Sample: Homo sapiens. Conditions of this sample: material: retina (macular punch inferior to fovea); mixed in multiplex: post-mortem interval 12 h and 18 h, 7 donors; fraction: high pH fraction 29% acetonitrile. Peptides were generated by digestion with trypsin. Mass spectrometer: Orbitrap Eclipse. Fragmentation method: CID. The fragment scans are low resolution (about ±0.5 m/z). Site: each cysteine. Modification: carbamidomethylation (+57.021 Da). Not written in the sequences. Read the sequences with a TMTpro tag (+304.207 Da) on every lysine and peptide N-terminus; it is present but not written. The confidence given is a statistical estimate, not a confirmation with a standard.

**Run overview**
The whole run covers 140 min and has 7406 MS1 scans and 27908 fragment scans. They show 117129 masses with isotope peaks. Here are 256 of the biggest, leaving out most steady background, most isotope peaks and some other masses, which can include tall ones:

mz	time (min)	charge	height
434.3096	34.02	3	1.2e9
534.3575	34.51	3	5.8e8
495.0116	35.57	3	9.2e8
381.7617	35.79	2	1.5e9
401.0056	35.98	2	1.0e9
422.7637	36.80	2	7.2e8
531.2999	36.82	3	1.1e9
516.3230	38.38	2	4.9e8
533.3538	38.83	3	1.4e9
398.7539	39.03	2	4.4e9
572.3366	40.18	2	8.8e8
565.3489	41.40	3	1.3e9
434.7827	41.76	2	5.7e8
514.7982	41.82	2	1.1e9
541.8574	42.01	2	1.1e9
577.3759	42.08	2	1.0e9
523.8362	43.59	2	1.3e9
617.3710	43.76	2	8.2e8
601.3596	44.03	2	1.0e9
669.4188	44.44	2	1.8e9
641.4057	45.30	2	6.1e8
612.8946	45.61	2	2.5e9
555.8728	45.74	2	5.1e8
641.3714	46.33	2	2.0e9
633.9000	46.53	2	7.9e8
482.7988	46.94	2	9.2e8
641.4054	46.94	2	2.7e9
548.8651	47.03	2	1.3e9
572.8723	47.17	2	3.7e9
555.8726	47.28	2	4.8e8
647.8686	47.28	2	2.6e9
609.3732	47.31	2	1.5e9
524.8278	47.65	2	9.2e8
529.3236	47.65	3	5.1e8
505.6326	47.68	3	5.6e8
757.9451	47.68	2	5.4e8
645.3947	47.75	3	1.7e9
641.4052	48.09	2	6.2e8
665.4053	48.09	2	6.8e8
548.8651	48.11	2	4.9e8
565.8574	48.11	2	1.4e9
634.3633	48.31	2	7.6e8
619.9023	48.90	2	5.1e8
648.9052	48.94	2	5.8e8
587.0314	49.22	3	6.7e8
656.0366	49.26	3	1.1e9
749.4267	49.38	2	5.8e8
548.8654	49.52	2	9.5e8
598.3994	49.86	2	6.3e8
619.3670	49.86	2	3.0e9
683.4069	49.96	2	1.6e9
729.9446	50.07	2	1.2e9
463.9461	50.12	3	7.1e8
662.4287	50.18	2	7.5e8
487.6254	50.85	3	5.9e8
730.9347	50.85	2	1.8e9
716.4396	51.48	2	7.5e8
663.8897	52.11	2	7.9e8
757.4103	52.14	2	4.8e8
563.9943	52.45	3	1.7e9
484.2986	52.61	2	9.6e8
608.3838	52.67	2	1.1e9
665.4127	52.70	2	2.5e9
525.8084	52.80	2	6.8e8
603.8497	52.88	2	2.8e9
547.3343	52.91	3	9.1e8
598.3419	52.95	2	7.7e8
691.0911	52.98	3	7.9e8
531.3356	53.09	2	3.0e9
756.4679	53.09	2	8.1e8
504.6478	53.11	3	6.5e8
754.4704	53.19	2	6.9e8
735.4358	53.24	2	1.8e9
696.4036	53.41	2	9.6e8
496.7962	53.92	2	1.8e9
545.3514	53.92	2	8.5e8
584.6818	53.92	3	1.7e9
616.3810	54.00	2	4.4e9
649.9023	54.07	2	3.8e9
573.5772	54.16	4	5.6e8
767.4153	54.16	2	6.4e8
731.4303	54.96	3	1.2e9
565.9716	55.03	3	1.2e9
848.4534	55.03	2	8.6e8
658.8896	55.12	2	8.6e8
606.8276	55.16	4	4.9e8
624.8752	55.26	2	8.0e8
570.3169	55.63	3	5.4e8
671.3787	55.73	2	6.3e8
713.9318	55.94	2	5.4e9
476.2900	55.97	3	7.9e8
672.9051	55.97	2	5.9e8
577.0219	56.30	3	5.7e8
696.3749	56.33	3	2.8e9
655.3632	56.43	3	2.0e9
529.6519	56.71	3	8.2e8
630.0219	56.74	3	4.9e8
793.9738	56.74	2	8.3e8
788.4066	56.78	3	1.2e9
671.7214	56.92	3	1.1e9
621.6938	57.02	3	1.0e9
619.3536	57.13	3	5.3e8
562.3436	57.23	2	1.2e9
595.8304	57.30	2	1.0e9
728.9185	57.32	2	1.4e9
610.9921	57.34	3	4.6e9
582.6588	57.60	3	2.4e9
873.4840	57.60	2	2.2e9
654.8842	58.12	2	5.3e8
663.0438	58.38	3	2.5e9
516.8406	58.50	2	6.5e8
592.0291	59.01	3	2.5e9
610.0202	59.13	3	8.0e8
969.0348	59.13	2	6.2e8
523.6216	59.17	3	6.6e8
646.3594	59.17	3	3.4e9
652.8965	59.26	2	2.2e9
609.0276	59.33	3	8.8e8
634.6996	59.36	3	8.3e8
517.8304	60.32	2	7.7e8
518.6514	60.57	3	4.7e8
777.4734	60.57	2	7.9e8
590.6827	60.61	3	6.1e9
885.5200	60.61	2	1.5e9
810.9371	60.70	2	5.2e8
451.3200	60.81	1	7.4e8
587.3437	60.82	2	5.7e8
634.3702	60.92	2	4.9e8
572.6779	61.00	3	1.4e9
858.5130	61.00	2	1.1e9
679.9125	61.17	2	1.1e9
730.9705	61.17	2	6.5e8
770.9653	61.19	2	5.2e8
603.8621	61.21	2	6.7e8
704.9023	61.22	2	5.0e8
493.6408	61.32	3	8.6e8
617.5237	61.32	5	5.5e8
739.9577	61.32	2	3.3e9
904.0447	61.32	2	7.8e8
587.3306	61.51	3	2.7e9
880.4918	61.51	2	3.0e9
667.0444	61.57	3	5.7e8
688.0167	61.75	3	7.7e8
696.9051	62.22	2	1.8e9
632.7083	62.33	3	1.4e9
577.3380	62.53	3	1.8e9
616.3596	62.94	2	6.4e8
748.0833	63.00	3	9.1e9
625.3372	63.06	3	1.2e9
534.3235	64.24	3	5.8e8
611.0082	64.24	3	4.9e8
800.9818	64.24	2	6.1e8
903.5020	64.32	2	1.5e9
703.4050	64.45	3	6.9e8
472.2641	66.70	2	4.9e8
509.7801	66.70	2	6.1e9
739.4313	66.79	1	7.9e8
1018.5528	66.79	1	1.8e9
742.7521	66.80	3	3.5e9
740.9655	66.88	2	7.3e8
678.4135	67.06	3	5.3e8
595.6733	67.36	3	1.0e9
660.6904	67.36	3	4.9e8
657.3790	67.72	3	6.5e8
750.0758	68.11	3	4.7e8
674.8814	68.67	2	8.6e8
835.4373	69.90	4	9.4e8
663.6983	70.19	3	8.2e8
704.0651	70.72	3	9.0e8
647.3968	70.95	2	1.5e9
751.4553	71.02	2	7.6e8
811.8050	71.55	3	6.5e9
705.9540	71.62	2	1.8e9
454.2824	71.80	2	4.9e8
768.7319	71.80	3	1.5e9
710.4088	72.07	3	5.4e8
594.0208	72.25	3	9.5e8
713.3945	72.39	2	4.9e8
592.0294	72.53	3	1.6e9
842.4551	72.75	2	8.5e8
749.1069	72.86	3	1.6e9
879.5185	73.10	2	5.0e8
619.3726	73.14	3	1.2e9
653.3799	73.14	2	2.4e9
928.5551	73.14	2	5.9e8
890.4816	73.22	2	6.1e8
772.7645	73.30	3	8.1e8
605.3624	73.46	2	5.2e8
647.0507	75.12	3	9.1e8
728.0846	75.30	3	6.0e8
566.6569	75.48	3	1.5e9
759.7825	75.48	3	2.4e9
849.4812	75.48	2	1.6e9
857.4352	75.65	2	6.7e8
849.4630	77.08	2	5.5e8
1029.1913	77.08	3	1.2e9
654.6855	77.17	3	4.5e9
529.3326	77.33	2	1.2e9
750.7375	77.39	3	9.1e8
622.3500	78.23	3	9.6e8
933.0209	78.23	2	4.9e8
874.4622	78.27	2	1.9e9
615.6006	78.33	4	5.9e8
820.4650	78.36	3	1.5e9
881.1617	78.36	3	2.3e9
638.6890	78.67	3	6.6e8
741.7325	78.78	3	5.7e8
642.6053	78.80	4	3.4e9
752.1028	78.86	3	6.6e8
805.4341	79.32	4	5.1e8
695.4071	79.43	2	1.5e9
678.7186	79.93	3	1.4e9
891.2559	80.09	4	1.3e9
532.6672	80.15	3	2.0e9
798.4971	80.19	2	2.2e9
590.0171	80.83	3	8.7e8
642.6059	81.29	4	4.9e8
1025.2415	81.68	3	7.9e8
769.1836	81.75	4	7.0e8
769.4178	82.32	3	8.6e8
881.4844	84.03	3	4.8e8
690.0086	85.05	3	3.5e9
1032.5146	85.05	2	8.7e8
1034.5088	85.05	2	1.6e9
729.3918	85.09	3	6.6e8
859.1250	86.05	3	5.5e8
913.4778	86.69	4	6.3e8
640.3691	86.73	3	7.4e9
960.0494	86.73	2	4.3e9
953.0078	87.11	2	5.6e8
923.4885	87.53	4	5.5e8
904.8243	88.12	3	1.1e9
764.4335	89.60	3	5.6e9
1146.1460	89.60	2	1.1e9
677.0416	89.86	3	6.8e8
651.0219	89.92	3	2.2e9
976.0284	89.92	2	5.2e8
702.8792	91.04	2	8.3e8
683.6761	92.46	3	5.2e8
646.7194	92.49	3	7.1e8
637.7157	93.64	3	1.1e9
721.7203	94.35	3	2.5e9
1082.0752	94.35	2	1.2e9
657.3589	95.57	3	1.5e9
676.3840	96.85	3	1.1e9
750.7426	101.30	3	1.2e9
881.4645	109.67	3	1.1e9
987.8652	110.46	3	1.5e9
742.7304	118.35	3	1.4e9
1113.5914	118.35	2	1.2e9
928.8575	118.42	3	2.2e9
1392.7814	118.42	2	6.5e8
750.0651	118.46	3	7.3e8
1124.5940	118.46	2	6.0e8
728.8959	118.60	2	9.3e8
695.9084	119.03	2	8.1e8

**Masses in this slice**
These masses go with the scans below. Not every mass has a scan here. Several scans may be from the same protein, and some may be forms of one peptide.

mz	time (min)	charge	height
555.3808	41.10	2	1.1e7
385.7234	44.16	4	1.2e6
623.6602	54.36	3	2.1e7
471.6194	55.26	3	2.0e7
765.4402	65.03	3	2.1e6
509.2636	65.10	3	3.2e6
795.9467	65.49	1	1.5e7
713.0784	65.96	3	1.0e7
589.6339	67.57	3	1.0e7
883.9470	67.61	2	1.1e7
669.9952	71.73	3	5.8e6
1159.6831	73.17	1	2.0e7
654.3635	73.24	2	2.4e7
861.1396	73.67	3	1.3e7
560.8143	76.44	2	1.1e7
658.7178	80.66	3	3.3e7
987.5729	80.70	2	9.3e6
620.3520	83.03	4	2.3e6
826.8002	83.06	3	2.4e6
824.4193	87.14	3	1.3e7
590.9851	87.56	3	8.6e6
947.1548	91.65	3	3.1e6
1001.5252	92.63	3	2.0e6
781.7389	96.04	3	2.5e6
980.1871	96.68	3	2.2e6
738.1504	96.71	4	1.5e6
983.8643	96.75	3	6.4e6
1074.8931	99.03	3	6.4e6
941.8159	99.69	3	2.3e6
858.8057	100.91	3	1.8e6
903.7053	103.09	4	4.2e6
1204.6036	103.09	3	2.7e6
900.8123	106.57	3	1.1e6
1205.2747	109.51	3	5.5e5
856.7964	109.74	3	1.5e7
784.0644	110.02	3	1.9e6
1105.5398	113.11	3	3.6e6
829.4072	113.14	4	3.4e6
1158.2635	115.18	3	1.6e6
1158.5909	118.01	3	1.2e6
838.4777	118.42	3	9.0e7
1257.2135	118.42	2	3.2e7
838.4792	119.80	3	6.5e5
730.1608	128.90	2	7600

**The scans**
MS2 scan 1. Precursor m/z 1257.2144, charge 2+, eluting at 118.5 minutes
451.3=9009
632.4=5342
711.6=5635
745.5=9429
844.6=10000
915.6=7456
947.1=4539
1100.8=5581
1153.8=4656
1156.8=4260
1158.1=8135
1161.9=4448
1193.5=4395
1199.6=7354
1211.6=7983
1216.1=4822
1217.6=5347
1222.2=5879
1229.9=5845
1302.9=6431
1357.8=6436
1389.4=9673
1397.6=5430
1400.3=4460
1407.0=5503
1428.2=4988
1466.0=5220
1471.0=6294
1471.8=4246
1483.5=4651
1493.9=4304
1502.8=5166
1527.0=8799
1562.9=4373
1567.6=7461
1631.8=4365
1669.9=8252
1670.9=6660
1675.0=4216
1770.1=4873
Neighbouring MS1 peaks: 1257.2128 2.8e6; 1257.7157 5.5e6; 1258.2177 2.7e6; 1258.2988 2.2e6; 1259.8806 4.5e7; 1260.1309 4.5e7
Candidate sequences: {"DVLLVAQGEMALEEFLK": "confident, 99%"}
Protein: Cytoplasmic dynein 1 heavy chain 1 (DYNC1H1, Q14204)
Matched peaks:
451.3: y1
632.4: b3
711.6: y3
745.5: b4
844.6: b5
915.6: b6
1100.8: b8
1153.8: y7
1229.9: b9
1471.0: y10
1471.8: y10+i
1669.9: y12
1670.9: y12+i

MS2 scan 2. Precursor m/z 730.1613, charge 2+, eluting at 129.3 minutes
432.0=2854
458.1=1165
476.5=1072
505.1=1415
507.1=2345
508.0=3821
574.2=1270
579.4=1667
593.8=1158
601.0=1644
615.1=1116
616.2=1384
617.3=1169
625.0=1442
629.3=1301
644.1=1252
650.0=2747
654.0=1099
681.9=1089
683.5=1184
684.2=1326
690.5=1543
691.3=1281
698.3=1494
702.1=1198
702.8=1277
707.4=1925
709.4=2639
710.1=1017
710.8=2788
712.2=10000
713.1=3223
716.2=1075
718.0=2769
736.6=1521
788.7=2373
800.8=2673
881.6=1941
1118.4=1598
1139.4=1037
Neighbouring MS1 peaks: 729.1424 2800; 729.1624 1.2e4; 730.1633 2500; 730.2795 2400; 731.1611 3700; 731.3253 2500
Candidate sequences: no confident match

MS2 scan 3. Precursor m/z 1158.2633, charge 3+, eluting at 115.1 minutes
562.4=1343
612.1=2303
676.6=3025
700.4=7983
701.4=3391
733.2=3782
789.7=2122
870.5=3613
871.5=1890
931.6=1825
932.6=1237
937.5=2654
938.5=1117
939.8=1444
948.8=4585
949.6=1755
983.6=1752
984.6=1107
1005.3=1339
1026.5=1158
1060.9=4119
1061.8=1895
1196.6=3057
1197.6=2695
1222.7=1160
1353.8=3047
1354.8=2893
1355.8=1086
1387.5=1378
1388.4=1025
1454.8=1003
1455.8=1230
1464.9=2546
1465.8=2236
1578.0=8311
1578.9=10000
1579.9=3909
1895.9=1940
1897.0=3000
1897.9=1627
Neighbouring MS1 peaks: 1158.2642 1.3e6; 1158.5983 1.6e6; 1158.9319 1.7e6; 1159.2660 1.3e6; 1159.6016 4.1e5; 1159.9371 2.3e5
Candidate sequences: {"EEFVQWVELLPDTQTPSWLGLPNNAER": "probable, 90%"}
Protein: Cytoplasmic dynein 1 heavy chain 1 (DYNC1H1, Q14204)
Matched peaks:
562.4: b6^2
612.1: b7^2
676.6: b8^2
700.4: y6
701.4: y6+i
733.2: b9^2
789.7: b10^2
870.5: y8
871.5: y8+i
937.5: b5
938.5: b5+i
948.8: y17^2
983.6: y9
984.6: y9+i
1005.3: y18^2
1060.9: b15^2
1222.7: b7
1353.8: y12
1354.8: y12+i
1387.5: b21^2
1454.8: y13
1455.8: y25^2
1464.9: b9
1465.8: b9+i
1578.0: b10
1578.9: b10+i
1895.9: y17

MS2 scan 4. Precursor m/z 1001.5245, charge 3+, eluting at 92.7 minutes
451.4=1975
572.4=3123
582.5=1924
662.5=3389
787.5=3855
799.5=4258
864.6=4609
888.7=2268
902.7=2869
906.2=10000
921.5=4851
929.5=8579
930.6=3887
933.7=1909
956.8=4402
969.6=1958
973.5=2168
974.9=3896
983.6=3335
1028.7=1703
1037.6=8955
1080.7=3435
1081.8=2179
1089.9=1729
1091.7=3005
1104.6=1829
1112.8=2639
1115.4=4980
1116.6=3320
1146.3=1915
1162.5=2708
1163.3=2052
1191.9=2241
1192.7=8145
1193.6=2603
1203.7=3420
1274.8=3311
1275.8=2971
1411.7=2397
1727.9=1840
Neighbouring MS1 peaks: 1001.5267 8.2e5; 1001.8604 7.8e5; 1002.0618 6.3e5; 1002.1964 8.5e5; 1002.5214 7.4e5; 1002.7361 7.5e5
Candidate sequences: {"TGSLDEALTPNTSPAQWPGITCLIR": "probable, 90%"}
Protein: DmX-like protein 1 (DMXL1, Q9Y485)
Matched peaks:
662.5: y5
787.5: b13-H2O^2
906.2: y16^2
929.5: y8
930.6: y8+i
956.8: y17^2
1028.7: b17-H2O^2
1037.6: b17^2
1091.7: b8
1115.4: y9
1116.6: y9+i
1192.7: b9
1193.6: b9+i
1411.7: y12

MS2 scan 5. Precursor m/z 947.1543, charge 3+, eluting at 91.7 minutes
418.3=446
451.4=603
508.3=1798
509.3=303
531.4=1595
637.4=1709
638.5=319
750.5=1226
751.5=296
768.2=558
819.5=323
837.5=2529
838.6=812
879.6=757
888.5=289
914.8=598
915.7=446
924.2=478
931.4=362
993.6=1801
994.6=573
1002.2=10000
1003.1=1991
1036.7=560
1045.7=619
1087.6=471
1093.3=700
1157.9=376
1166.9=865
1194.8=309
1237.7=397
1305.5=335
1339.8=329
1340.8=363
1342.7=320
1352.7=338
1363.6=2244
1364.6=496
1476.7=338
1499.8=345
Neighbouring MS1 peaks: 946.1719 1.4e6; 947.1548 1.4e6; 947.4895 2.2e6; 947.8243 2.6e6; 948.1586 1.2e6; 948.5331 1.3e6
Candidate sequences: {"VFQAENPFDFM[Oxidation]ENISLEGK": "confident, 99%"}
Protein: Ribonucleoside-diphosphate reductase subunit M2 B (RRM2B, Q7LG56)
Matched peaks:
451.4: y1
508.3: y2
509.3: y2+i
637.4: y3
638.5: y3+i
750.5: y4 or b4
819.5: y5-H2O
837.5: y5
838.6: y5+i
888.5: b12^2
924.2: y13^2
993.6: b6
994.6: b6+i
1002.2: b14^2
1166.9: b17^2
1237.7: b8
1340.8: y9
1352.7: b9
1499.8: b10

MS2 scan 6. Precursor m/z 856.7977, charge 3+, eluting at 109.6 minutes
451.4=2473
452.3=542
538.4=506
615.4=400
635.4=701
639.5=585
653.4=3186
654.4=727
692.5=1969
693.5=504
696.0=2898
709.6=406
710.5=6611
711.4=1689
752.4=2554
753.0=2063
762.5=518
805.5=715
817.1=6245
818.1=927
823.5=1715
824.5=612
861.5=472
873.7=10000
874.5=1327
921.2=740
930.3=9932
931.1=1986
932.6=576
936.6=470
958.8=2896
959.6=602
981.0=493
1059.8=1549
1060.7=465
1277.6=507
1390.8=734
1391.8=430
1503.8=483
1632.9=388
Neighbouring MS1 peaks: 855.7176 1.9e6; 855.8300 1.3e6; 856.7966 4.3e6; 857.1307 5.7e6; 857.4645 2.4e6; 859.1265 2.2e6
Candidate sequences: {"FYFVGDEDLLEIIGN[Deamidated]SK": "confident, 98%"}
Protein: Cytoplasmic dynein 1 heavy chain 1 (DYNC1H1, Q14204)
Matched peaks:
451.4: y1
452.3: b1
538.4: y2
615.4: b2
635.4: y3-H2O
639.5: b8^2
653.4: y3
654.4: y3+i
692.5: y4-H2O
696.0: b9^2
710.5: y4
711.4: y4+i
752.4: b10^2
762.5: b3
805.5: y5-H2O
817.1: b11^2
823.5: y5
824.5: y5+i
861.5: b4
873.7: b12^2
921.2: b13-H2O^2
930.3: b13^2
936.6: y6
958.8: b14^2
1059.8: b16^2
1277.6: b8
1390.8: b9
1391.8: b9+i
1503.8: b10
1632.9: b11

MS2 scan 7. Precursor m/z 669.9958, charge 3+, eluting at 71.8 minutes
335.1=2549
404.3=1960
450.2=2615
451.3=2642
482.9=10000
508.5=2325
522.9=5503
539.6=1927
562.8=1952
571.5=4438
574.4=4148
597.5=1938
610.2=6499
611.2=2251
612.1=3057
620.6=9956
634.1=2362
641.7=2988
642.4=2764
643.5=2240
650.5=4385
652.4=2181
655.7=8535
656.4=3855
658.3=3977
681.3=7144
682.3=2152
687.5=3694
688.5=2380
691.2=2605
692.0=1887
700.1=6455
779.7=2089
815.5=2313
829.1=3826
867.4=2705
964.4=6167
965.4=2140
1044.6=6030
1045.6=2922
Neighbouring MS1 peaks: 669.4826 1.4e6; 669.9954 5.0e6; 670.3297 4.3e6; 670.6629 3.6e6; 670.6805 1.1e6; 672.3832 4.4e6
Candidate sequences: {"VLGLQDNPWACDCR": "confident, 99%"}
Protein: Leucine-rich repeat, immunoglobulin-like domain and transmembrane domain-containing protein 1 (LRIT1, Q9P2V4)
Matched peaks:
335.1: y2
404.3: b1
450.2: y3
482.9: y7^2
522.9: b7^2
539.6: y8^2
571.5: b8^2
574.4: b3
597.5: y9^2
610.2: y4
611.2: y4+i
652.4: y10-H2O^2
655.7: b9-H2O^2
681.3: y5
682.3: y5+i
687.5: b4
700.1: b10^2
815.5: b5
867.4: y6
964.4: y7
965.4: y7+i
1044.6: b7
1045.6: b7+i

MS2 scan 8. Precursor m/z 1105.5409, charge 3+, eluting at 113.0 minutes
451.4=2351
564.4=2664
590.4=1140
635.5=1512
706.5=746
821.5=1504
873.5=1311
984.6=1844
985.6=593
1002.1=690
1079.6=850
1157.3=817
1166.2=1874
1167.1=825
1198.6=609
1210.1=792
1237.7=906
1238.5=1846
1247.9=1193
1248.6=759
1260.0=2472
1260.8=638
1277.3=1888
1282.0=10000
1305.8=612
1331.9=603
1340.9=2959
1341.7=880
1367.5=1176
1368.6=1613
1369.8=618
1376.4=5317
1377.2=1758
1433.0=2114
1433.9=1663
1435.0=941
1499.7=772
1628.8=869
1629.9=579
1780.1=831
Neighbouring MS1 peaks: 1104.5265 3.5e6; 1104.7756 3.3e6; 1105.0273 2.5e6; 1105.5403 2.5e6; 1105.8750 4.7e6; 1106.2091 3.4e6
Candidate sequences: {"VADPWGGSYMMECLTNDVYDAALK": "confident, 99%"}
Protein: Methylmalonyl-CoA mutase, mitochondrial (MMUT, P22033)
Matched peaks:
451.4: y1
564.4: y2
590.4: b3
635.5: y3
706.5: y4
821.5: y5
873.5: b5
984.6: y6
985.6: y6+i
1002.1: b15^2
1157.3: b18-H2O^2
1166.2: b18^2
1198.6: y8
1237.7: b9
1238.5: b19-H2O^2
1247.9: b19^2
1305.8: y20-H2O^2
1340.9: b21^2
1368.6: b10
1369.8: b10+i
1376.4: b22^2
1433.0: b23^2
1499.7: b11
1628.8: b12
1629.9: b12+i

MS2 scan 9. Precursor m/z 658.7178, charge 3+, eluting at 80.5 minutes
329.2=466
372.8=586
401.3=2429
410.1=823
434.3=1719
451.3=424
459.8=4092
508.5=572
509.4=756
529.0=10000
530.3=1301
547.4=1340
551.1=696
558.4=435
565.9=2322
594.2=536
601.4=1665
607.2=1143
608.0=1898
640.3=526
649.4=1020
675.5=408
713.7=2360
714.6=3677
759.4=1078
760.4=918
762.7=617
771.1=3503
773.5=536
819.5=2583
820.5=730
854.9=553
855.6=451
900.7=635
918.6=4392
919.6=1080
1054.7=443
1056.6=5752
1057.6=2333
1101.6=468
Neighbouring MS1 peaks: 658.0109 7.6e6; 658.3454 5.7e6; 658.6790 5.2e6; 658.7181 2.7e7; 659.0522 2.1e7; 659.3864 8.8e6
Candidate sequences: {"AVTVSGVPDAIILCVR": "probable, 90%"}
Protein: Poly(rC)-binding protein 4 (PCBP4, P57723)
Matched peaks:
434.3: y3
459.8: b7^2
508.5: b8^2
529.0: y9^2
530.3: y4-NH3
547.4: y4
558.4: b3-H2O
565.9: b9^2
601.4: b10^2
607.2: y11^2
675.5: b4
714.6: b12^2
771.1: b13^2
773.5: y6
819.5: b6
820.5: b6+i
918.6: b7
919.6: b7+i
1056.6: y9
1057.6: y9+i

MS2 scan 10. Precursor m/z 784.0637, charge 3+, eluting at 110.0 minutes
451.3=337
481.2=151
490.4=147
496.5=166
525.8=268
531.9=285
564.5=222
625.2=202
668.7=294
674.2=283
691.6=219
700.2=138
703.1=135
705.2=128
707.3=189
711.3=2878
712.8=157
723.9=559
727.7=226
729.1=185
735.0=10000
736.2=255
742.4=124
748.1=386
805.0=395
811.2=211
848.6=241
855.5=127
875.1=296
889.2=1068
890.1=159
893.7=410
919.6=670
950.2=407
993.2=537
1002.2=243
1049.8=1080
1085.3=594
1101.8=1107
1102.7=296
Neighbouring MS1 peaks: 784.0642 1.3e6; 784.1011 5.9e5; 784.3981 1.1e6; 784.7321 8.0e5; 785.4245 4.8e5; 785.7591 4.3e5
Candidate sequences: {"NQMSTIAGDCLLSAAFIAY": "possible, 60%"}
Protein: Cytoplasmic dynein 1 heavy chain 1 (DYNC1H1, Q14204), if the peptide is right
Matched peaks:
805.0: b12^2
875.1: b14-H2O^2
919.6: b15^2
993.2: b16^2
1049.8: b17^2
1085.3: b18^2

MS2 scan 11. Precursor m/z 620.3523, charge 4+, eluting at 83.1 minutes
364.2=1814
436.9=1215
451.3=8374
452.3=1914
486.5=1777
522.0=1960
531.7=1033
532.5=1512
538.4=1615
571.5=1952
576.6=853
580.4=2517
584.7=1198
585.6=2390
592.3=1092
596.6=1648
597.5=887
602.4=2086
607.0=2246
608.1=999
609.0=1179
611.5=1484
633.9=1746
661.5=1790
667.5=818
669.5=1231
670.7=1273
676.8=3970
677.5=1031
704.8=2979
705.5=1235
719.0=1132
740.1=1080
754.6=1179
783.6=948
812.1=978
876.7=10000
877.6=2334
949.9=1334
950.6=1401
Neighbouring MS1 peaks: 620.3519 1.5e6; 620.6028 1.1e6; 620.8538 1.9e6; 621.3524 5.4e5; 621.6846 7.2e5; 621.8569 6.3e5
Candidate sequences: {"ANVVALVAVAEHSGEFEK": "confident, 99%"}
Protein: Deoxyribonuclease TATDN3 (TATDN3, Q17R31)
Matched peaks:
451.3: y1
452.3: y1+i
571.5: b9^2 or b3-H2O
580.4: y2
607.0: b10^2
669.5: y9^2
719.0: y10^2
740.1: b12^2
754.6: y11^2
783.6: b13^2
812.1: b14^2
876.7: b15^2

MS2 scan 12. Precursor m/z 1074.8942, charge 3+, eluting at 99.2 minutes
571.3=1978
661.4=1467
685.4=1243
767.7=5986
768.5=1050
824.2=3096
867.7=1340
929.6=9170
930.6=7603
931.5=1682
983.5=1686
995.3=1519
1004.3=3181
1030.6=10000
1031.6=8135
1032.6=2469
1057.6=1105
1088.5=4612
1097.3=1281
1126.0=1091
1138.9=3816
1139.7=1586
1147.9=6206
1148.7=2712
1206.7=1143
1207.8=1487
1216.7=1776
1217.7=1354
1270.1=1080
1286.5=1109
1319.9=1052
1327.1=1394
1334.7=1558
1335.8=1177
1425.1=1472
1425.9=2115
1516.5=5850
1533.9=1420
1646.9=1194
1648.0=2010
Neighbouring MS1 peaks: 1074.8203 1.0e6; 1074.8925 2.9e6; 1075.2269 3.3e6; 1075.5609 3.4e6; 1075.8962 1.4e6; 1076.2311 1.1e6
Candidate sequences: {"SGVISDTELQQALSN[Deamidated]GTWTPFNPVTVR": "likely, 75%"}
Protein: Programmed cell death protein 6 (PDCD6, O75340), if the peptide is right
Matched peaks:
571.3: y5
661.4: b4
685.4: y6
767.7: b12^2
824.2: b13^2
867.7: b14^2
929.6: y8
995.3: b17-H2O^2
1004.3: b17^2
1030.6: y9
1031.6: y9+i
1097.3: b18^2
1138.9: b19-H2O^2
1147.9: b19^2
1206.7: b9
1216.7: y10
1217.7: y10+i
1327.1: b22^2
1334.7: b10
1335.8: b10+i
1425.1: b24^2
1533.9: b12
1646.9: b13

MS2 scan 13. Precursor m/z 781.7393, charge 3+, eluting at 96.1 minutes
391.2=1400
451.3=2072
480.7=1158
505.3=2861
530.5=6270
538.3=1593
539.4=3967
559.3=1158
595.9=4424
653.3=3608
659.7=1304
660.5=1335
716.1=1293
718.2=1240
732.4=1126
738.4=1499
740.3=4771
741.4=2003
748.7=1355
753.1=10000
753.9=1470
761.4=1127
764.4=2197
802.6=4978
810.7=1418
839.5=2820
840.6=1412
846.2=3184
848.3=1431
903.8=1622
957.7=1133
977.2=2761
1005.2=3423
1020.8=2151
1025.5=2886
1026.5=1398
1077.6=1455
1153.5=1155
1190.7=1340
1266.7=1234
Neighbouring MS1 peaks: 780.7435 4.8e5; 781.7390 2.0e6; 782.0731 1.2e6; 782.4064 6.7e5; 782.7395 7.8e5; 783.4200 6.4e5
Candidate sequences: {"TVPAGM[Oxidation]TVIQWVSDFSER": "confident, 98%"}
Protein: Cytoplasmic dynein 1 heavy chain 1 (DYNC1H1, Q14204)
Matched peaks:
391.2: y3
505.3: b2
538.3: y4
539.4: b8^2
595.9: b9^2
653.3: y5
740.3: y6
741.4: y6+i
753.1: b11^2
802.6: b12^2
839.5: y7
840.6: y7+i
846.2: b13^2
903.8: b14^2
977.2: b15^2
1020.8: b16^2
1025.5: y8
1026.5: y8+i
1077.6: b8
1153.5: y9
1190.7: b9
1266.7: y10

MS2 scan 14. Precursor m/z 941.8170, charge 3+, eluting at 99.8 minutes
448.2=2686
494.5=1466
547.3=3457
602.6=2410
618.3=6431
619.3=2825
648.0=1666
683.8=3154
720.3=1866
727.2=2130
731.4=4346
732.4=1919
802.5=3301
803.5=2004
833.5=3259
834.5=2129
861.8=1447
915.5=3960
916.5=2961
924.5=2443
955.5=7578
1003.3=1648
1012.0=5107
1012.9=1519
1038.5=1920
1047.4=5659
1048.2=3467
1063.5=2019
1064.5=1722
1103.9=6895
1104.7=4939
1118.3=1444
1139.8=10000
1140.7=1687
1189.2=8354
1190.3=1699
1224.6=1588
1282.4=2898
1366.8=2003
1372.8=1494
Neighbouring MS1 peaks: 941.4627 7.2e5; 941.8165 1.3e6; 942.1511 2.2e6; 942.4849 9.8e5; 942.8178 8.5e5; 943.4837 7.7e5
Candidate sequences: {"CLAALTECAASGDGNILALAVDASR": "probable, 90%"}
Protein: Methylmalonyl-CoA mutase, mitochondrial (MMUT, P22033)
Matched peaks:
448.2: y4
547.3: y5
618.3: y6
619.3: y6+i
648.0: b9^2
720.3: b4
731.4: y7
732.4: y7+i
802.5: y8
803.5: y8+i
833.5: b5
834.5: b5+i
915.5: y9
1012.0: b17^2
1038.5: b18-H2O^2 or b18-NH3^2
1047.4: b18^2
1063.5: b7
1064.5: b7+i
1103.9: b19^2

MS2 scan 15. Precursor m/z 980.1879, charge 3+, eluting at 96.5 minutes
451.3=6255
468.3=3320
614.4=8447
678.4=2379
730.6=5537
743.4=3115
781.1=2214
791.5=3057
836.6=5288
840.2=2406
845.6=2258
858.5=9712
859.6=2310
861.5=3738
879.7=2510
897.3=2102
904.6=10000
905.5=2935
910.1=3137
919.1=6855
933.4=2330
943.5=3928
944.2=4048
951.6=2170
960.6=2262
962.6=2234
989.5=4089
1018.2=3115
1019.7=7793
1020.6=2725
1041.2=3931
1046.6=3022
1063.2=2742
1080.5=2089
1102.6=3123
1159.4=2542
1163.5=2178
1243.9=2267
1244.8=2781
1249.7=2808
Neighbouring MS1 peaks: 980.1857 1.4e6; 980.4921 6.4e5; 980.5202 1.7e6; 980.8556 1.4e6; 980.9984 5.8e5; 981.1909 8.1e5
Candidate sequences: {"YPLIIDPSGQATEFIMN[Deamidated]EYK": "confident, 99%"}
Protein: Cytoplasmic dynein 1 heavy chain 1 (DYNC1H1, Q14204)
Matched peaks:
451.3: y1
468.3: b1
614.4: y2
678.4: b3
730.6: b11^2
743.4: y3
781.1: b12^2
791.5: b4
836.6: b13-H2O^2
840.2: y11^2
845.6: b13^2
858.5: y4
859.6: y4+i
904.6: b5
905.5: b5+i
910.1: b14-H2O^2
919.1: b14^2
951.6: y14-H2O^2
960.6: y14^2
989.5: y5
1018.2: y15^2
1019.7: b6
1020.6: b6+i
1041.2: b16^2
1102.6: y6
1163.5: b18^2
1244.8: b19^2
1249.7: y7

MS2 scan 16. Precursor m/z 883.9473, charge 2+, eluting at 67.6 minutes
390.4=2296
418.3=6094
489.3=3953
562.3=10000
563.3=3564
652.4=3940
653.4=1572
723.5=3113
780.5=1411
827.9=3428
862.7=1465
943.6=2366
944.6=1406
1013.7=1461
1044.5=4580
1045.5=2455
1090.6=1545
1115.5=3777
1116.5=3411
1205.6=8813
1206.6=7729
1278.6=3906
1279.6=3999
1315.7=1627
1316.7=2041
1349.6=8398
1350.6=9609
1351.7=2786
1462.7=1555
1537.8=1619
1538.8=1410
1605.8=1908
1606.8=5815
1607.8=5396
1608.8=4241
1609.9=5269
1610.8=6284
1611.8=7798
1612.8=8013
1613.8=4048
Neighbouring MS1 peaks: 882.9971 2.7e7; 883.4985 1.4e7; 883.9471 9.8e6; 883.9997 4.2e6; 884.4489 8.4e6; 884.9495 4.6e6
Candidate sequences: {"IAYAGYFDQQMR": "confident, 99%"}
Protein: Cytoplasmic dynein 1 heavy chain 1 (DYNC1H1, Q14204)
Matched peaks:
390.4: a1
418.3: b1
489.3: b2
562.3: y4
563.3: y4+i
652.4: b3
653.4: b3+i
723.5: b4
780.5: b5
943.6: b6
944.6: b6+i
1044.5: y8
1045.5: y8+i
1090.6: b7
1115.5: y9
1205.6: b8
1206.6: b8+i
1278.6: y10
1315.7: b9-H2O
1316.7: b9-NH3
1349.6: y11

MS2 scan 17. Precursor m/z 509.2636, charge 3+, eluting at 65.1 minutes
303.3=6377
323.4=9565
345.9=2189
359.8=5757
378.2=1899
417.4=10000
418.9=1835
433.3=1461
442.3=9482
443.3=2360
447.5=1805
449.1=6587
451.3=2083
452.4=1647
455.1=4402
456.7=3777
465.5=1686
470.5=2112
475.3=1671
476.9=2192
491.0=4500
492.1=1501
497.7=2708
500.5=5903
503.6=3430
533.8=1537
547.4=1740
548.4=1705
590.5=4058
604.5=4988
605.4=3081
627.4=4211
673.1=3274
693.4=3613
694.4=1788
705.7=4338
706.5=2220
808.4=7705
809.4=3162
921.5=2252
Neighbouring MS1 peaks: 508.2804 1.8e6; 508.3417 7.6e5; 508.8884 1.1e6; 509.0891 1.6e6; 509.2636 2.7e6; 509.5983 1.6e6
Candidate sequences: {"HYLDFINHY": "confident, 99%"}
Protein: Cytoplasmic dynein 1 heavy chain 1 (DYNC1H1, Q14204)
Matched peaks:
303.3: b2^2
359.8: b3^2
417.4: b4^2
433.3: y3
442.3: b1
443.3: b1+i
449.1: b8^3
491.0: b5^2
503.6: parent-H2O^3
533.8: y8-H2O^2
547.4: b6^2
604.5: b7^2
673.1: b8^2
693.4: y5
694.4: y5+i
808.4: y6
809.4: y6+i
921.5: y7

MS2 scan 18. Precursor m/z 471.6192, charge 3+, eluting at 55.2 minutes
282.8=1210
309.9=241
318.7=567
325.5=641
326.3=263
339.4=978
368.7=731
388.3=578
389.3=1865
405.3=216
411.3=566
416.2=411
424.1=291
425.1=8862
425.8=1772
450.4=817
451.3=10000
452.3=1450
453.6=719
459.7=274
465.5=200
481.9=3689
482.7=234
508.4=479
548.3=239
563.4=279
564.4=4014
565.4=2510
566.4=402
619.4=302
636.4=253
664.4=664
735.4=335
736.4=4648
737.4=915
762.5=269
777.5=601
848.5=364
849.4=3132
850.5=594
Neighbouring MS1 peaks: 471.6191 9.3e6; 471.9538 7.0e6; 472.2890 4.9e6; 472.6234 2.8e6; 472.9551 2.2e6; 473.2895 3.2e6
Candidate sequences: {"VCLDGLK": "possible, 55%", "DMLLANK": "unlikely, 10%"}
The evidence is split between these peptides.
Protein: UV radiation resistance-associated gene protein (UVRAG, Q9P2Y5), if the peptide is right
Matched peaks, assuming the first:
282.8: y2^2 or b2^2
339.4: b3^2
368.7: y4^2
425.1: b5^2 or y5^2
451.3: y1
452.3: y1+i
481.9: b6^2
564.4: y2
736.4: y4
737.4: y4+i
849.4: b5 or y5

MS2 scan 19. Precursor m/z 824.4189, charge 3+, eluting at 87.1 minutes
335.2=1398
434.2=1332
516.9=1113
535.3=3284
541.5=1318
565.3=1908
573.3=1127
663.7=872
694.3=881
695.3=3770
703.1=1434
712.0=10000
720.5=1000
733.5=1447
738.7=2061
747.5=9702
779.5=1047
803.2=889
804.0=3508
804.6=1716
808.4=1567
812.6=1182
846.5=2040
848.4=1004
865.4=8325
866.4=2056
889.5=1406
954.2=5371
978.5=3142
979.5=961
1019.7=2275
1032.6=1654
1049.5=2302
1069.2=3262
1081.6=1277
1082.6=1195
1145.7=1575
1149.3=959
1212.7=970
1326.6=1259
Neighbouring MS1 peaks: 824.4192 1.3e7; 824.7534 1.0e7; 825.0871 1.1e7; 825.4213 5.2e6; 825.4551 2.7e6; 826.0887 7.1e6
Candidate sequences: {"MVPTIN[Deamidated]AINYALGNEMVCR": "probable, 95%"}
Protein: RPE-retinal G protein-coupled receptor (RGR, P47804)
Matched peaks:
335.2: y2
434.2: y3
535.3: b2
565.3: y4
573.3: b8^2
663.7: y11^2
694.3: y5
703.1: b10-H2O^2
712.0: b10^2
720.5: y12^2
733.5: b4
738.7: b11-H2O^2
747.5: b11^2
804.0: b12^2
808.4: y6
846.5: b5
848.4: y7-NH3
865.4: y7
866.4: y7+i
889.5: b14^2
954.2: b15^2
978.5: y8
979.5: y8+i
1019.7: b16^2
1032.6: b7
1049.5: y9
1069.2: b17^2
1145.7: b8
1149.3: b18^2
1212.7: y10
1326.6: y11

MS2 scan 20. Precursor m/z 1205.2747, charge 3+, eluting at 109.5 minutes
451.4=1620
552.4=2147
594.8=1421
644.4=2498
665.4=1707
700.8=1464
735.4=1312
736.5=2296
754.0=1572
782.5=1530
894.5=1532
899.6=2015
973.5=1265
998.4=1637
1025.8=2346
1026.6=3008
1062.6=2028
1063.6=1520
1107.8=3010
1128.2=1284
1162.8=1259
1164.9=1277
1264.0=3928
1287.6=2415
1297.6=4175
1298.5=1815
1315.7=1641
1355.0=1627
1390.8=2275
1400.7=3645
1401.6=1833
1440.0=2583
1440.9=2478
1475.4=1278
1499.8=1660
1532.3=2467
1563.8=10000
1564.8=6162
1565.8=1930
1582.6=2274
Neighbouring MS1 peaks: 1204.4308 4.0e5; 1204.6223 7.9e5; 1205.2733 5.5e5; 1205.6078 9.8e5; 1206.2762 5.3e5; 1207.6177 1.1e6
Candidate sequences: {"EPSM[Oxidation]MEYVLYPLDLYNDSAYYALTK": "possible, 50%", "EPSMM[Oxidation]EYVLYPLDLYNDSAYYALTK": "possible, 40%"}
These differ only in where the modification sits.
Protein: Cytoplasmic FMR1-interacting protein 2 (CYFIP2, Q96F07)
Matched peaks, assuming the first:
451.4: y1
552.4: y2
594.8: b7^2
644.4: b8^2
665.4: y3
736.5: y4
782.5: b10^2
899.6: y5
1062.6: y6
1063.6: y6+i
1107.8: y16^2
1287.6: b8
1400.7: b9
1401.6: b9+i
1440.0: b21^2
1475.4: b22^2
1563.8: b10
1564.8: b10+i

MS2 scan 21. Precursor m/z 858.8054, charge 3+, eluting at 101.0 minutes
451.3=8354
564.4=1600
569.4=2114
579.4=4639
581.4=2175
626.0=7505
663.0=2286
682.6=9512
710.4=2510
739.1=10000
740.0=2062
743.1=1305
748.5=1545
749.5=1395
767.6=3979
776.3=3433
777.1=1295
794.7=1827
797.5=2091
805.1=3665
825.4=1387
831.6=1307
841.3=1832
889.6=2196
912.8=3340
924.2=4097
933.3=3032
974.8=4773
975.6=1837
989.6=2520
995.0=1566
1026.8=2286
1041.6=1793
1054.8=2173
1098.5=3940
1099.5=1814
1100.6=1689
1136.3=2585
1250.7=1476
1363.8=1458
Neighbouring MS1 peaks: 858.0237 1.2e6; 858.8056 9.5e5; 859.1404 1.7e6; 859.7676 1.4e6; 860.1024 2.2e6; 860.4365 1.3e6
Candidate sequences: {"TGSDLM[Oxidation]VLLLLGDESMQK": "confident, 99%"}
Protein: Rap1 GTPase-GDP dissociation stimulator 1 (RAP1GDS1, P52306)
Matched peaks:
451.3: y1
569.4: b8^2
579.4: y2
626.0: b9^2
663.0: y9^2
682.6: b10^2
710.4: y3
739.1: b11^2
767.6: b12^2
776.3: y11^2
797.5: y4
825.4: y12^2 or b13^2
889.6: b14^2
924.2: b15-H2O^2
933.3: b15^2
989.6: b16-H2O^2
1041.6: y6
1098.5: y7
1099.5: y7+i
1250.7: b9
1363.8: b10

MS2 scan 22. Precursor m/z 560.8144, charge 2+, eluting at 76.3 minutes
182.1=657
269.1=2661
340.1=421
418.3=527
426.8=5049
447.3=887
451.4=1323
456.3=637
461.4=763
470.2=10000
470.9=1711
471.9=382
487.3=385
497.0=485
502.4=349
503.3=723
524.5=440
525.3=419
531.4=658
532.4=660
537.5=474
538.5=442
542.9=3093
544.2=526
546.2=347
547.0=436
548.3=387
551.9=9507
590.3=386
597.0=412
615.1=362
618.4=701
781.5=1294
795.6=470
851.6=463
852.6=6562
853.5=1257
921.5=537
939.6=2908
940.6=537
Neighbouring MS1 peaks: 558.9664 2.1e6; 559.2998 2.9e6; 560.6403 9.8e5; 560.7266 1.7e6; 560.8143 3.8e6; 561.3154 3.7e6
Candidate sequences: {"LLSYASY": "confident, 99%"}
Protein: MICOS complex subunit MIC60 (IMMT, Q16891)
Matched peaks:
182.1: y1
269.1: y2
340.1: y3
418.3: b1
531.4: b2
551.9: parent-H2O^2
618.4: b3
781.5: b4
852.6: b5
853.5: b5+i
921.5: b6-H2O
939.6: b6
940.6: b6+i

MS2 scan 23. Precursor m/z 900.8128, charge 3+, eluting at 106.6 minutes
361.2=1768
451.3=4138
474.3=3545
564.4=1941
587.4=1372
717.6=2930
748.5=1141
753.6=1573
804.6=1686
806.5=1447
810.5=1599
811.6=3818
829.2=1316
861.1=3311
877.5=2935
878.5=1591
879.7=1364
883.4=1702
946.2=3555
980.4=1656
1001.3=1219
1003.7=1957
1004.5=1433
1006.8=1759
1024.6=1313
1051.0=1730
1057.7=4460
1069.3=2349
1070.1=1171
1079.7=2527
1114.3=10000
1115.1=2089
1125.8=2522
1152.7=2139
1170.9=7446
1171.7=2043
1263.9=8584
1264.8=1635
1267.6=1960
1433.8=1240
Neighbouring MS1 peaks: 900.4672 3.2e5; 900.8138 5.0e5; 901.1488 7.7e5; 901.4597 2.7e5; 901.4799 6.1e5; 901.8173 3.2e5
Candidate sequences: {"STVDVAFQDPSAVYSELILWR": "confident, 99%"}
Protein: DmX-like protein 1 (DMXL1, Q9Y485)
Matched peaks:
361.2: y2
474.3: y3
564.4: a3
587.4: y4
717.6: y12^2 or b11-H2O^2
806.5: b5
811.6: b13^2
877.5: b6
878.5: b6+i
1001.3: b16^2
1024.6: b7
1057.7: b17^2
1079.7: y8
1114.3: b18^2
1152.7: b8
1170.9: b19^2
1263.9: b20^2
1267.6: b9
1433.8: y12

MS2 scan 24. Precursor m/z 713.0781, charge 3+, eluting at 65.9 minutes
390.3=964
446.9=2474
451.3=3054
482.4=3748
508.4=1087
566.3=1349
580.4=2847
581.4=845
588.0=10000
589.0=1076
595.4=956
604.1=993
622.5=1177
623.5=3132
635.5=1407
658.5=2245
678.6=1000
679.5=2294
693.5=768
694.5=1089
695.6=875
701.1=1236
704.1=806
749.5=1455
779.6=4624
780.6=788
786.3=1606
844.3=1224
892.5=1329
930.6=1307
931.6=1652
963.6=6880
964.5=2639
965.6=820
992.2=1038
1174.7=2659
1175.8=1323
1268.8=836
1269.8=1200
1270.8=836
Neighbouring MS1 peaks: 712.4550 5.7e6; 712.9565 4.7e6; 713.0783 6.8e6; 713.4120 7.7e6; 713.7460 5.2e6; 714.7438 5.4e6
Candidate sequences: {"SMGGAAIAPPTSLVEK": "probable, 90%"}
Protein: Splicing factor 45 (RBM17, Q96I25)
Matched peaks:
451.3: y1
482.4: b8^2
580.4: y2
581.4: y2+i
588.0: y8^2
623.5: y9^2
679.5: y3
779.6: y13^2 or b14^2
844.3: b15^2
892.5: b7
963.6: b8
964.5: b8+i
1174.7: y8
1175.8: y8+i

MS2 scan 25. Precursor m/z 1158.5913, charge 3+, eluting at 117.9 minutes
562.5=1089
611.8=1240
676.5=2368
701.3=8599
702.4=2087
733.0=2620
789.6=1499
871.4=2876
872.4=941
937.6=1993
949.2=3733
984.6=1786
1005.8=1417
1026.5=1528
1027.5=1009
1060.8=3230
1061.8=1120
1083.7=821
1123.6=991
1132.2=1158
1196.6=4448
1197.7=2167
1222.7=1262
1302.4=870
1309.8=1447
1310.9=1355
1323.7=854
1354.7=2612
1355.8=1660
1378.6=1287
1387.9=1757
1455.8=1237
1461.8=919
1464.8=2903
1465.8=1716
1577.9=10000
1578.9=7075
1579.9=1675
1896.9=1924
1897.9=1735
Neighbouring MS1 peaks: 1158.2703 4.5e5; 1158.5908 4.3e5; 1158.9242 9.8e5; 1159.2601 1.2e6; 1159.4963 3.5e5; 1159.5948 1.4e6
Candidate sequences: {"EEFVQWVELLPDTQTPSWLGLPNN[Deamidated]AER": "possible, 45%", "EEFVQWVELLPDTQTPSWLGLPN[Deamidated]NAER": "possible, 40%"}
These differ only in where the modification sits.
Protein: Cytoplasmic dynein 1 heavy chain 1 (DYNC1H1, Q14204)
Matched peaks, assuming the first:
562.5: b6^2
676.5: b8^2
701.3: y6
702.4: y6+i
733.0: b9^2
789.6: b10^2
871.4: y8
872.4: y8+i
937.6: b5
949.2: y17^2
984.6: y9
1005.8: y18^2
1060.8: b15^2
1123.6: b6
1222.7: b7
1302.4: b19^2
1323.7: a8
1354.7: y12
1355.8: y12+i
1455.8: y13
1464.8: b9
1465.8: b9+i
1577.9: b10
1578.9: b10+i
1896.9: y17
1897.9: y17+i

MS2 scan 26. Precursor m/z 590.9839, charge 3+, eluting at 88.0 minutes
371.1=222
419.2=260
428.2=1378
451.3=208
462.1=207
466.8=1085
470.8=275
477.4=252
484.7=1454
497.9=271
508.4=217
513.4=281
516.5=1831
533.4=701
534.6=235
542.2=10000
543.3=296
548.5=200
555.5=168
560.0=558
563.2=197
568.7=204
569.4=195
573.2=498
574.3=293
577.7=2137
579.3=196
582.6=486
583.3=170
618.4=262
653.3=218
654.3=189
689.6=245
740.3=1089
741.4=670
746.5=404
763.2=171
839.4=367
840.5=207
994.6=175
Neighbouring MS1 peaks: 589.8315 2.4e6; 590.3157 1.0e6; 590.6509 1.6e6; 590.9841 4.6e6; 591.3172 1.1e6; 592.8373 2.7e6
Against scan 13, the neutral mass is about 572.27 Da lighter. Recurring here: that scan's y5, y6 and y7. Moved by the same mass, divided by the ion's charge: scan 13's b9 to 618.4 (b3 here), b11^2 to 466.8 (b5^2 here), b12^2 to 516.5 (b6^2 here), b13^2 to 560.0 (b7^2 here).
Candidate sequences: {"TVIQWVSDFSER": "likely, 80%"}
Protein: Cytoplasmic dynein 1 heavy chain 1 (DYNC1H1, Q14204), if the peptide is right
Matched peaks:
466.8: b5^2
477.4: a2
513.4: y8^2
516.5: b6^2
560.0: b7^2
577.7: y9^2
618.4: b3
653.3: y5
740.3: y6
741.4: y6+i
746.5: b4
839.4: y7
840.5: y7+i

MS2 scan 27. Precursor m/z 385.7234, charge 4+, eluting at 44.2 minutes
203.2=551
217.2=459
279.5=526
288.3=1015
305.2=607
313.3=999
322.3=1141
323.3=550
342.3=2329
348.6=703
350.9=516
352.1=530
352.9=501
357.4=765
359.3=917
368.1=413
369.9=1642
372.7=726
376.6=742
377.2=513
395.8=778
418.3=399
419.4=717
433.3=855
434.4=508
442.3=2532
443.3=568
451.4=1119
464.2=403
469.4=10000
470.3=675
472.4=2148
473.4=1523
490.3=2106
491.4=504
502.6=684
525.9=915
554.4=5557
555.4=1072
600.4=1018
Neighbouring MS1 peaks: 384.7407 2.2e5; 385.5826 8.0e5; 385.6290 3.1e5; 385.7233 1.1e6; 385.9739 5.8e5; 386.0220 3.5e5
Candidate sequences: {"QGIFHIHEVR": "likely, 80%"}
Protein: Acyl-coenzyme A thioesterase 9, mitochondrial (ACOT9, Q9Y305), if the peptide is right
Matched peaks:
313.3: y7^3
395.8: y6^2
433.3: b1
469.4: y7^2
472.4: b2-H2O
490.3: b2
491.4: b2+i
525.9: y8^2
554.4: y9^2

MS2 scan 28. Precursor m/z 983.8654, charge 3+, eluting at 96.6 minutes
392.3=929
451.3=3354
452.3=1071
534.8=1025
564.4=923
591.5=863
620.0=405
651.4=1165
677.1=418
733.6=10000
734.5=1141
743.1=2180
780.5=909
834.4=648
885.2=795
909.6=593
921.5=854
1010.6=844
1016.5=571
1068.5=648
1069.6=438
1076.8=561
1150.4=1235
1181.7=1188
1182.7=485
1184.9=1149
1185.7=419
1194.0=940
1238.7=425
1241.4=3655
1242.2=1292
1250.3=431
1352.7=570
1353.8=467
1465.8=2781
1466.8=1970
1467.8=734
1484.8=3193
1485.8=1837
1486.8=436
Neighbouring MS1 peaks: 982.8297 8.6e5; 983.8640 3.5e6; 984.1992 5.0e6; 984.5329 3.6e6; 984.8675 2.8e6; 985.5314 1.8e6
Candidate sequences: {"SPPYTAFLGNLPYDVTEESIK": "confident, 99%"}
Protein: Eukaryotic translation initiation factor 4B (EIF4B, P23588)
Matched peaks:
392.3: b1
451.3: y1
452.3: y1+i
534.8: b7^2
564.4: y2
591.5: b8^2
620.0: b9^2
651.4: y3
677.1: b10^2
733.6: b11^2
743.1: y10^2
780.5: y4
885.2: y13^2
909.6: y5
921.5: b6
1010.6: y6
1068.5: b7
1069.6: b7+i
1076.8: b17-H2O^2
1150.4: b18^2
1181.7: b8
1184.9: b19-H2O^2
1194.0: b19^2
1238.7: b9
1241.4: b20-H2O^2
1250.3: b20^2
1352.7: b10
1353.8: b10+i
1465.8: b11
1466.8: b11+i
1484.8: y10
1485.8: y10+i

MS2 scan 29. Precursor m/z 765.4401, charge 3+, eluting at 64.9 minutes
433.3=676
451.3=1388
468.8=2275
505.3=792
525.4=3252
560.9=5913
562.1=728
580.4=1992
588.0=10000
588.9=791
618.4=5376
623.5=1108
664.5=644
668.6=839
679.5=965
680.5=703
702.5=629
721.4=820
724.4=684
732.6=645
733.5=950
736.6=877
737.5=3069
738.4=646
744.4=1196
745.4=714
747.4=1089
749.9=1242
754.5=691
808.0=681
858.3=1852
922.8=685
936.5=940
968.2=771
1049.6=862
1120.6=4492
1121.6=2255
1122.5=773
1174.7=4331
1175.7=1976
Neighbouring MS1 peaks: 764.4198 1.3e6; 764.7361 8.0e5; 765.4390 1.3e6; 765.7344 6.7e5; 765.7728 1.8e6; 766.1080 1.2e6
Compared with scan 24, this peptide measures about 157.09 Da heavier. Shared peaks include that scan's y1, y2, y3, y8, y8^2 and y9^2. Shifted by that mass, divided by the ion's charge: scan 24's b7 to 1049.6 (b8 here), b8 to 1120.6 (b9 here), b8^2 to 560.9 (b9^2 here).
Candidate sequences: {"R[Deamidated]SMGGAAIAPPTSLVEK": "probable, 90%"}
Protein: Splicing factor 45 (RBM17, Q96I25)
Matched peaks:
451.3: y1
468.8: b7^2
525.4: b8^2
560.9: b9^2
580.4: y2
588.0: y8^2
623.5: y9^2
679.5: y3
737.5: b4
738.4: b4+i
808.0: y14^2
858.3: b15^2
936.5: b7
1049.6: b8
1120.6: b9
1121.6: b9+i
1174.7: y8
1175.7: y8+i

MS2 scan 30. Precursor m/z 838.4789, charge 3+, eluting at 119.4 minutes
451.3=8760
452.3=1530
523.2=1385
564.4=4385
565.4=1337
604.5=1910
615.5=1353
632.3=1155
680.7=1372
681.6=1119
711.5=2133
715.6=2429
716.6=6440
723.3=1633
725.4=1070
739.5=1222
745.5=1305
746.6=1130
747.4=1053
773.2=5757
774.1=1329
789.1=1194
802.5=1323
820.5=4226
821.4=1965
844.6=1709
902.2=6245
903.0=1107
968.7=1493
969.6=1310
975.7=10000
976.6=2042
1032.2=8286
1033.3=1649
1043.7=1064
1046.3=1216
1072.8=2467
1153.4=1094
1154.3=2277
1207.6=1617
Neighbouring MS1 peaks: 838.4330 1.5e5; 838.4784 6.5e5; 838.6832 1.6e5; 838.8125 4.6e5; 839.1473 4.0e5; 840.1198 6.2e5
Same neutral mass as scan 1, in a different charge state. Recurring here: that scan's b3, b4, b5, y1 and y3.
Candidate sequences: {"DVLLVAQGEMALEEFLK": "confident, 99%"}
Protein: Cytoplasmic dynein 1 heavy chain 1 (DYNC1H1, Q14204)
Matched peaks:
451.3: y1
452.3: y1+i
564.4: y2
565.4: y2+i
604.5: a3
615.5: b9^2
632.3: b3
711.5: y3
716.6: b11^2
745.5: b4
773.2: b12^2
844.6: b5
902.2: b14^2
975.7: b15^2
1032.2: b16^2
1043.7: b7

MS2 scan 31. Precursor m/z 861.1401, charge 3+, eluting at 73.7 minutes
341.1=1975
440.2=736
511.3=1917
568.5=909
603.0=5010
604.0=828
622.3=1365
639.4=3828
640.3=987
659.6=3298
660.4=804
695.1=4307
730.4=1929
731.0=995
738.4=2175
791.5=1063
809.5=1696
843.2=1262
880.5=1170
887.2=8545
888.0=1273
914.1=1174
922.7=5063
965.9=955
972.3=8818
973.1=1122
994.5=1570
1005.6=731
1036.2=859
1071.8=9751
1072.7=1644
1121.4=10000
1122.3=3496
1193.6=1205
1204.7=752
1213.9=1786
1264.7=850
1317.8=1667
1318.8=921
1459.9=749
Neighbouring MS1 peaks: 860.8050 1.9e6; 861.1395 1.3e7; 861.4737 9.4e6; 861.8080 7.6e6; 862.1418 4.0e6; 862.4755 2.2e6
Candidate sequences: {"QTASVTLQAIAAQNAAVQAVNAH": "confident, 99%"}
Protein: MICOS complex subunit MIC60 (IMMT, Q16891)
Matched peaks:
341.1: y3
440.2: y4
511.3: y5
603.0: b9^2
622.3: y6-NH3
639.4: y6
640.3: y6+i
659.6: b10^2
695.1: b11^2
730.4: b12^2
738.4: y7
791.5: b5
809.5: y8
880.5: y9
887.2: b15^2
922.7: b16^2
972.3: b17^2
994.5: y10
1005.6: b7
1036.2: b18^2
1071.8: b19^2
1121.4: b20^2
1193.6: y12
1204.7: b9
1213.9: b22^2
1264.7: y13
1317.8: b10
1318.8: b10+i
1459.9: b12

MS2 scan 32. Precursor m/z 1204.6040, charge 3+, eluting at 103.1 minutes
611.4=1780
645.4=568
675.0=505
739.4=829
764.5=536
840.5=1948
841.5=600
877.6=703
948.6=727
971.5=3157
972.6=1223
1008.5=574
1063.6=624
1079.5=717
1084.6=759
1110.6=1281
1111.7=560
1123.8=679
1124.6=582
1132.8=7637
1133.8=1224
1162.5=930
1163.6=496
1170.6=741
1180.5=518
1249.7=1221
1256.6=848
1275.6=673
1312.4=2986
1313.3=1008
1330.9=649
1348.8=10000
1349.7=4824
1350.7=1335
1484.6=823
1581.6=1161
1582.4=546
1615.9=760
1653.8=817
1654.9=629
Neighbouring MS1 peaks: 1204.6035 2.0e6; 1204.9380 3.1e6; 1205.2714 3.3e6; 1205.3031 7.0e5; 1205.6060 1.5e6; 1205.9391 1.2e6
Candidate sequences: {"MNTLLAN[Deamidated]GEVPGLFEGDEYATLMTQCK": "probable, 95%"}
Protein: Cytoplasmic dynein 1 heavy chain 1 (DYNC1H1, Q14204)
Matched peaks:
611.4: y2
675.0: b10^2
739.4: y3
764.5: b4
840.5: y4
841.5: y4+i
877.6: b5
948.6: b6
971.5: y5
972.6: y5+i
1063.6: b7
1084.6: y6
1123.8: y17-H2O^2
1132.8: y17^2
1249.7: b9
1256.6: y8
1312.4: b22-H2O^2
1330.9: b10-H2O
1348.8: b10
1349.7: b10+i
1581.6: b26^2
1615.9: b13

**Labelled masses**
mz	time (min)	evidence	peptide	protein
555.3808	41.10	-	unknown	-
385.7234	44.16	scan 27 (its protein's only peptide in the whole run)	QGIFHIHEVR (uncertain)	ACOT9, if the peptide is right (rests on one peptide)
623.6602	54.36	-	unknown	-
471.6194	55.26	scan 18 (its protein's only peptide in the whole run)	VCLDGLK (uncertain)	UVRAG, if the peptide is right (rests on one peptide)
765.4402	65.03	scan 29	R[Deamidated]SMGGAAIAPPTSLVEK	RBM17
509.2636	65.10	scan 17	HYLDFINHY	DYNC1H1
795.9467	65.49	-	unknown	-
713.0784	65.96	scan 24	SMGGAAIAPPTSLVEK	RBM17
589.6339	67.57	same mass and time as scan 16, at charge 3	IAYAGYFDQQMR	DYNC1H1
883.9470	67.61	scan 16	IAYAGYFDQQMR	DYNC1H1
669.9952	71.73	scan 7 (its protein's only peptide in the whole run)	VLGLQDNPWACDCR	LRIT1 (rests on one peptide)
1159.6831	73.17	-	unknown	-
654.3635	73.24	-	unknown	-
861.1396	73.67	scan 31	QTASVTLQAIAAQNAAVQAVNAH	IMMT
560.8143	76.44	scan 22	LLSYASY	IMMT
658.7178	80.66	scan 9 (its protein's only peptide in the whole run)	AVTVSGVPDAIILCVR	PCBP4 (rests on one peptide)
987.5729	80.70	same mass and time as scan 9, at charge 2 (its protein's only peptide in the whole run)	AVTVSGVPDAIILCVR	PCBP4 (rests on one peptide)
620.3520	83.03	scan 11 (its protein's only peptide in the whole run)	ANVVALVAVAEHSGEFEK	TATDN3 (rests on one peptide)
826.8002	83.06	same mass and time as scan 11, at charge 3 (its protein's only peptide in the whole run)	ANVVALVAVAEHSGEFEK	TATDN3 (rests on one peptide)
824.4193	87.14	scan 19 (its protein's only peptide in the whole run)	MVPTIN[Deamidated]AINYALGNEMVCR	RGR (rests on one peptide)
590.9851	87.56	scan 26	TVIQWVSDFSER (uncertain)	DYNC1H1, if the peptide is right
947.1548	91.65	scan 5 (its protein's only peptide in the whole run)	VFQAENPFDFM[Oxidation]ENISLEGK	RRM2B (rests on one peptide)
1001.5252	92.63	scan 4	TGSLDEALTPNTSPAQWPGITCLIR	DMXL1
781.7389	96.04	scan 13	TVPAGM[Oxidation]TVIQWVSDFSER	DYNC1H1
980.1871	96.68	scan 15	YPLIIDPSGQATEFIMN[Deamidated]EYK	DYNC1H1
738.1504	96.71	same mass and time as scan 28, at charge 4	SPPYTAFLGNLPYDVTEESIK	EIF4B
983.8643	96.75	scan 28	SPPYTAFLGNLPYDVTEESIK	EIF4B
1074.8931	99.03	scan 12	SGVISDTELQQALSN[Deamidated]GTWTPFNPVTVR (uncertain)	PDCD6, if the peptide is right
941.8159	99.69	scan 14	CLAALTECAASGDGNILALAVDASR	MMUT
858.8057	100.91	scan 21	TGSDLM[Oxidation]VLLLLGDESMQK	RAP1GDS1
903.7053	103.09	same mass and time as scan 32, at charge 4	MNTLLAN[Deamidated]GEVPGLFEGDEYATLMTQCK	DYNC1H1
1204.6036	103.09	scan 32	MNTLLAN[Deamidated]GEVPGLFEGDEYATLMTQCK	DYNC1H1
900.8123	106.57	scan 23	STVDVAFQDPSAVYSELILWR	DMXL1
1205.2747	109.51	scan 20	EPSM[Oxidation]MEYVLYPLDLYNDSAYYALTK (site uncertain)	CYFIP2
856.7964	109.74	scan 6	FYFVGDEDLLEIIGN[Deamidated]SK	DYNC1H1
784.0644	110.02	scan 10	NQMSTIAGDCLLSAAFIAY (uncertain)	DYNC1H1, if the peptide is right
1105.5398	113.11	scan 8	VADPWGGSYMMECLTNDVYDAALK	MMUT
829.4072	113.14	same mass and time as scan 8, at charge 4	VADPWGGSYMMECLTNDVYDAALK	MMUT
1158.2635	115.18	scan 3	EEFVQWVELLPDTQTPSWLGLPNNAER	DYNC1H1
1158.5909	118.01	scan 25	EEFVQWVELLPDTQTPSWLGLPNN[Deamidated]AER (site uncertain)	DYNC1H1
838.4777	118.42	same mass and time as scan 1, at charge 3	DVLLVAQGEMALEEFLK	DYNC1H1
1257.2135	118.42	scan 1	DVLLVAQGEMALEEFLK	DYNC1H1
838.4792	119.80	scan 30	DVLLVAQGEMALEEFLK	DYNC1H1
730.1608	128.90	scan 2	unknown	-

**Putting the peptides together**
- Scans 1, 3, 6, 13, 15, 16, 17, 25, 30 and 32: 8 peptides of Cytoplasmic dynein 1 heavy chain 1 (DYNC1H1, Q14204). These scans cover residues 1448-1464, 1629-1645, 3008-3034, 3175-3183, 3514-3525, 3586-3605, 4303-4329 and 4468-4485 of its 4646 residues. Scans 10 and 26 may belong here too.
- Scans 4 and 23: 2 peptides of DmX-like protein 1 (DMXL1, Q9Y485). These scans cover residues 689-709 and 2278-2302 of its 3027 residues.
- Scans 8 and 14: 2 peptides of Methylmalonyl-CoA mutase, mitochondrial (MMUT, P22033). These scans cover residues 421-444 and 533-557 of its 750 residues.
- Scans 22 and 31: 2 peptides of MICOS complex subunit MIC60 (IMMT, Q16891). These scans cover residues 230-252 and 690-696 of its 758 residues.
- Scans 24 and 29: 2 peptides of Splicing factor 45 (RBM17, Q96I25). These scans cover residues 168-184 of its 401 residues.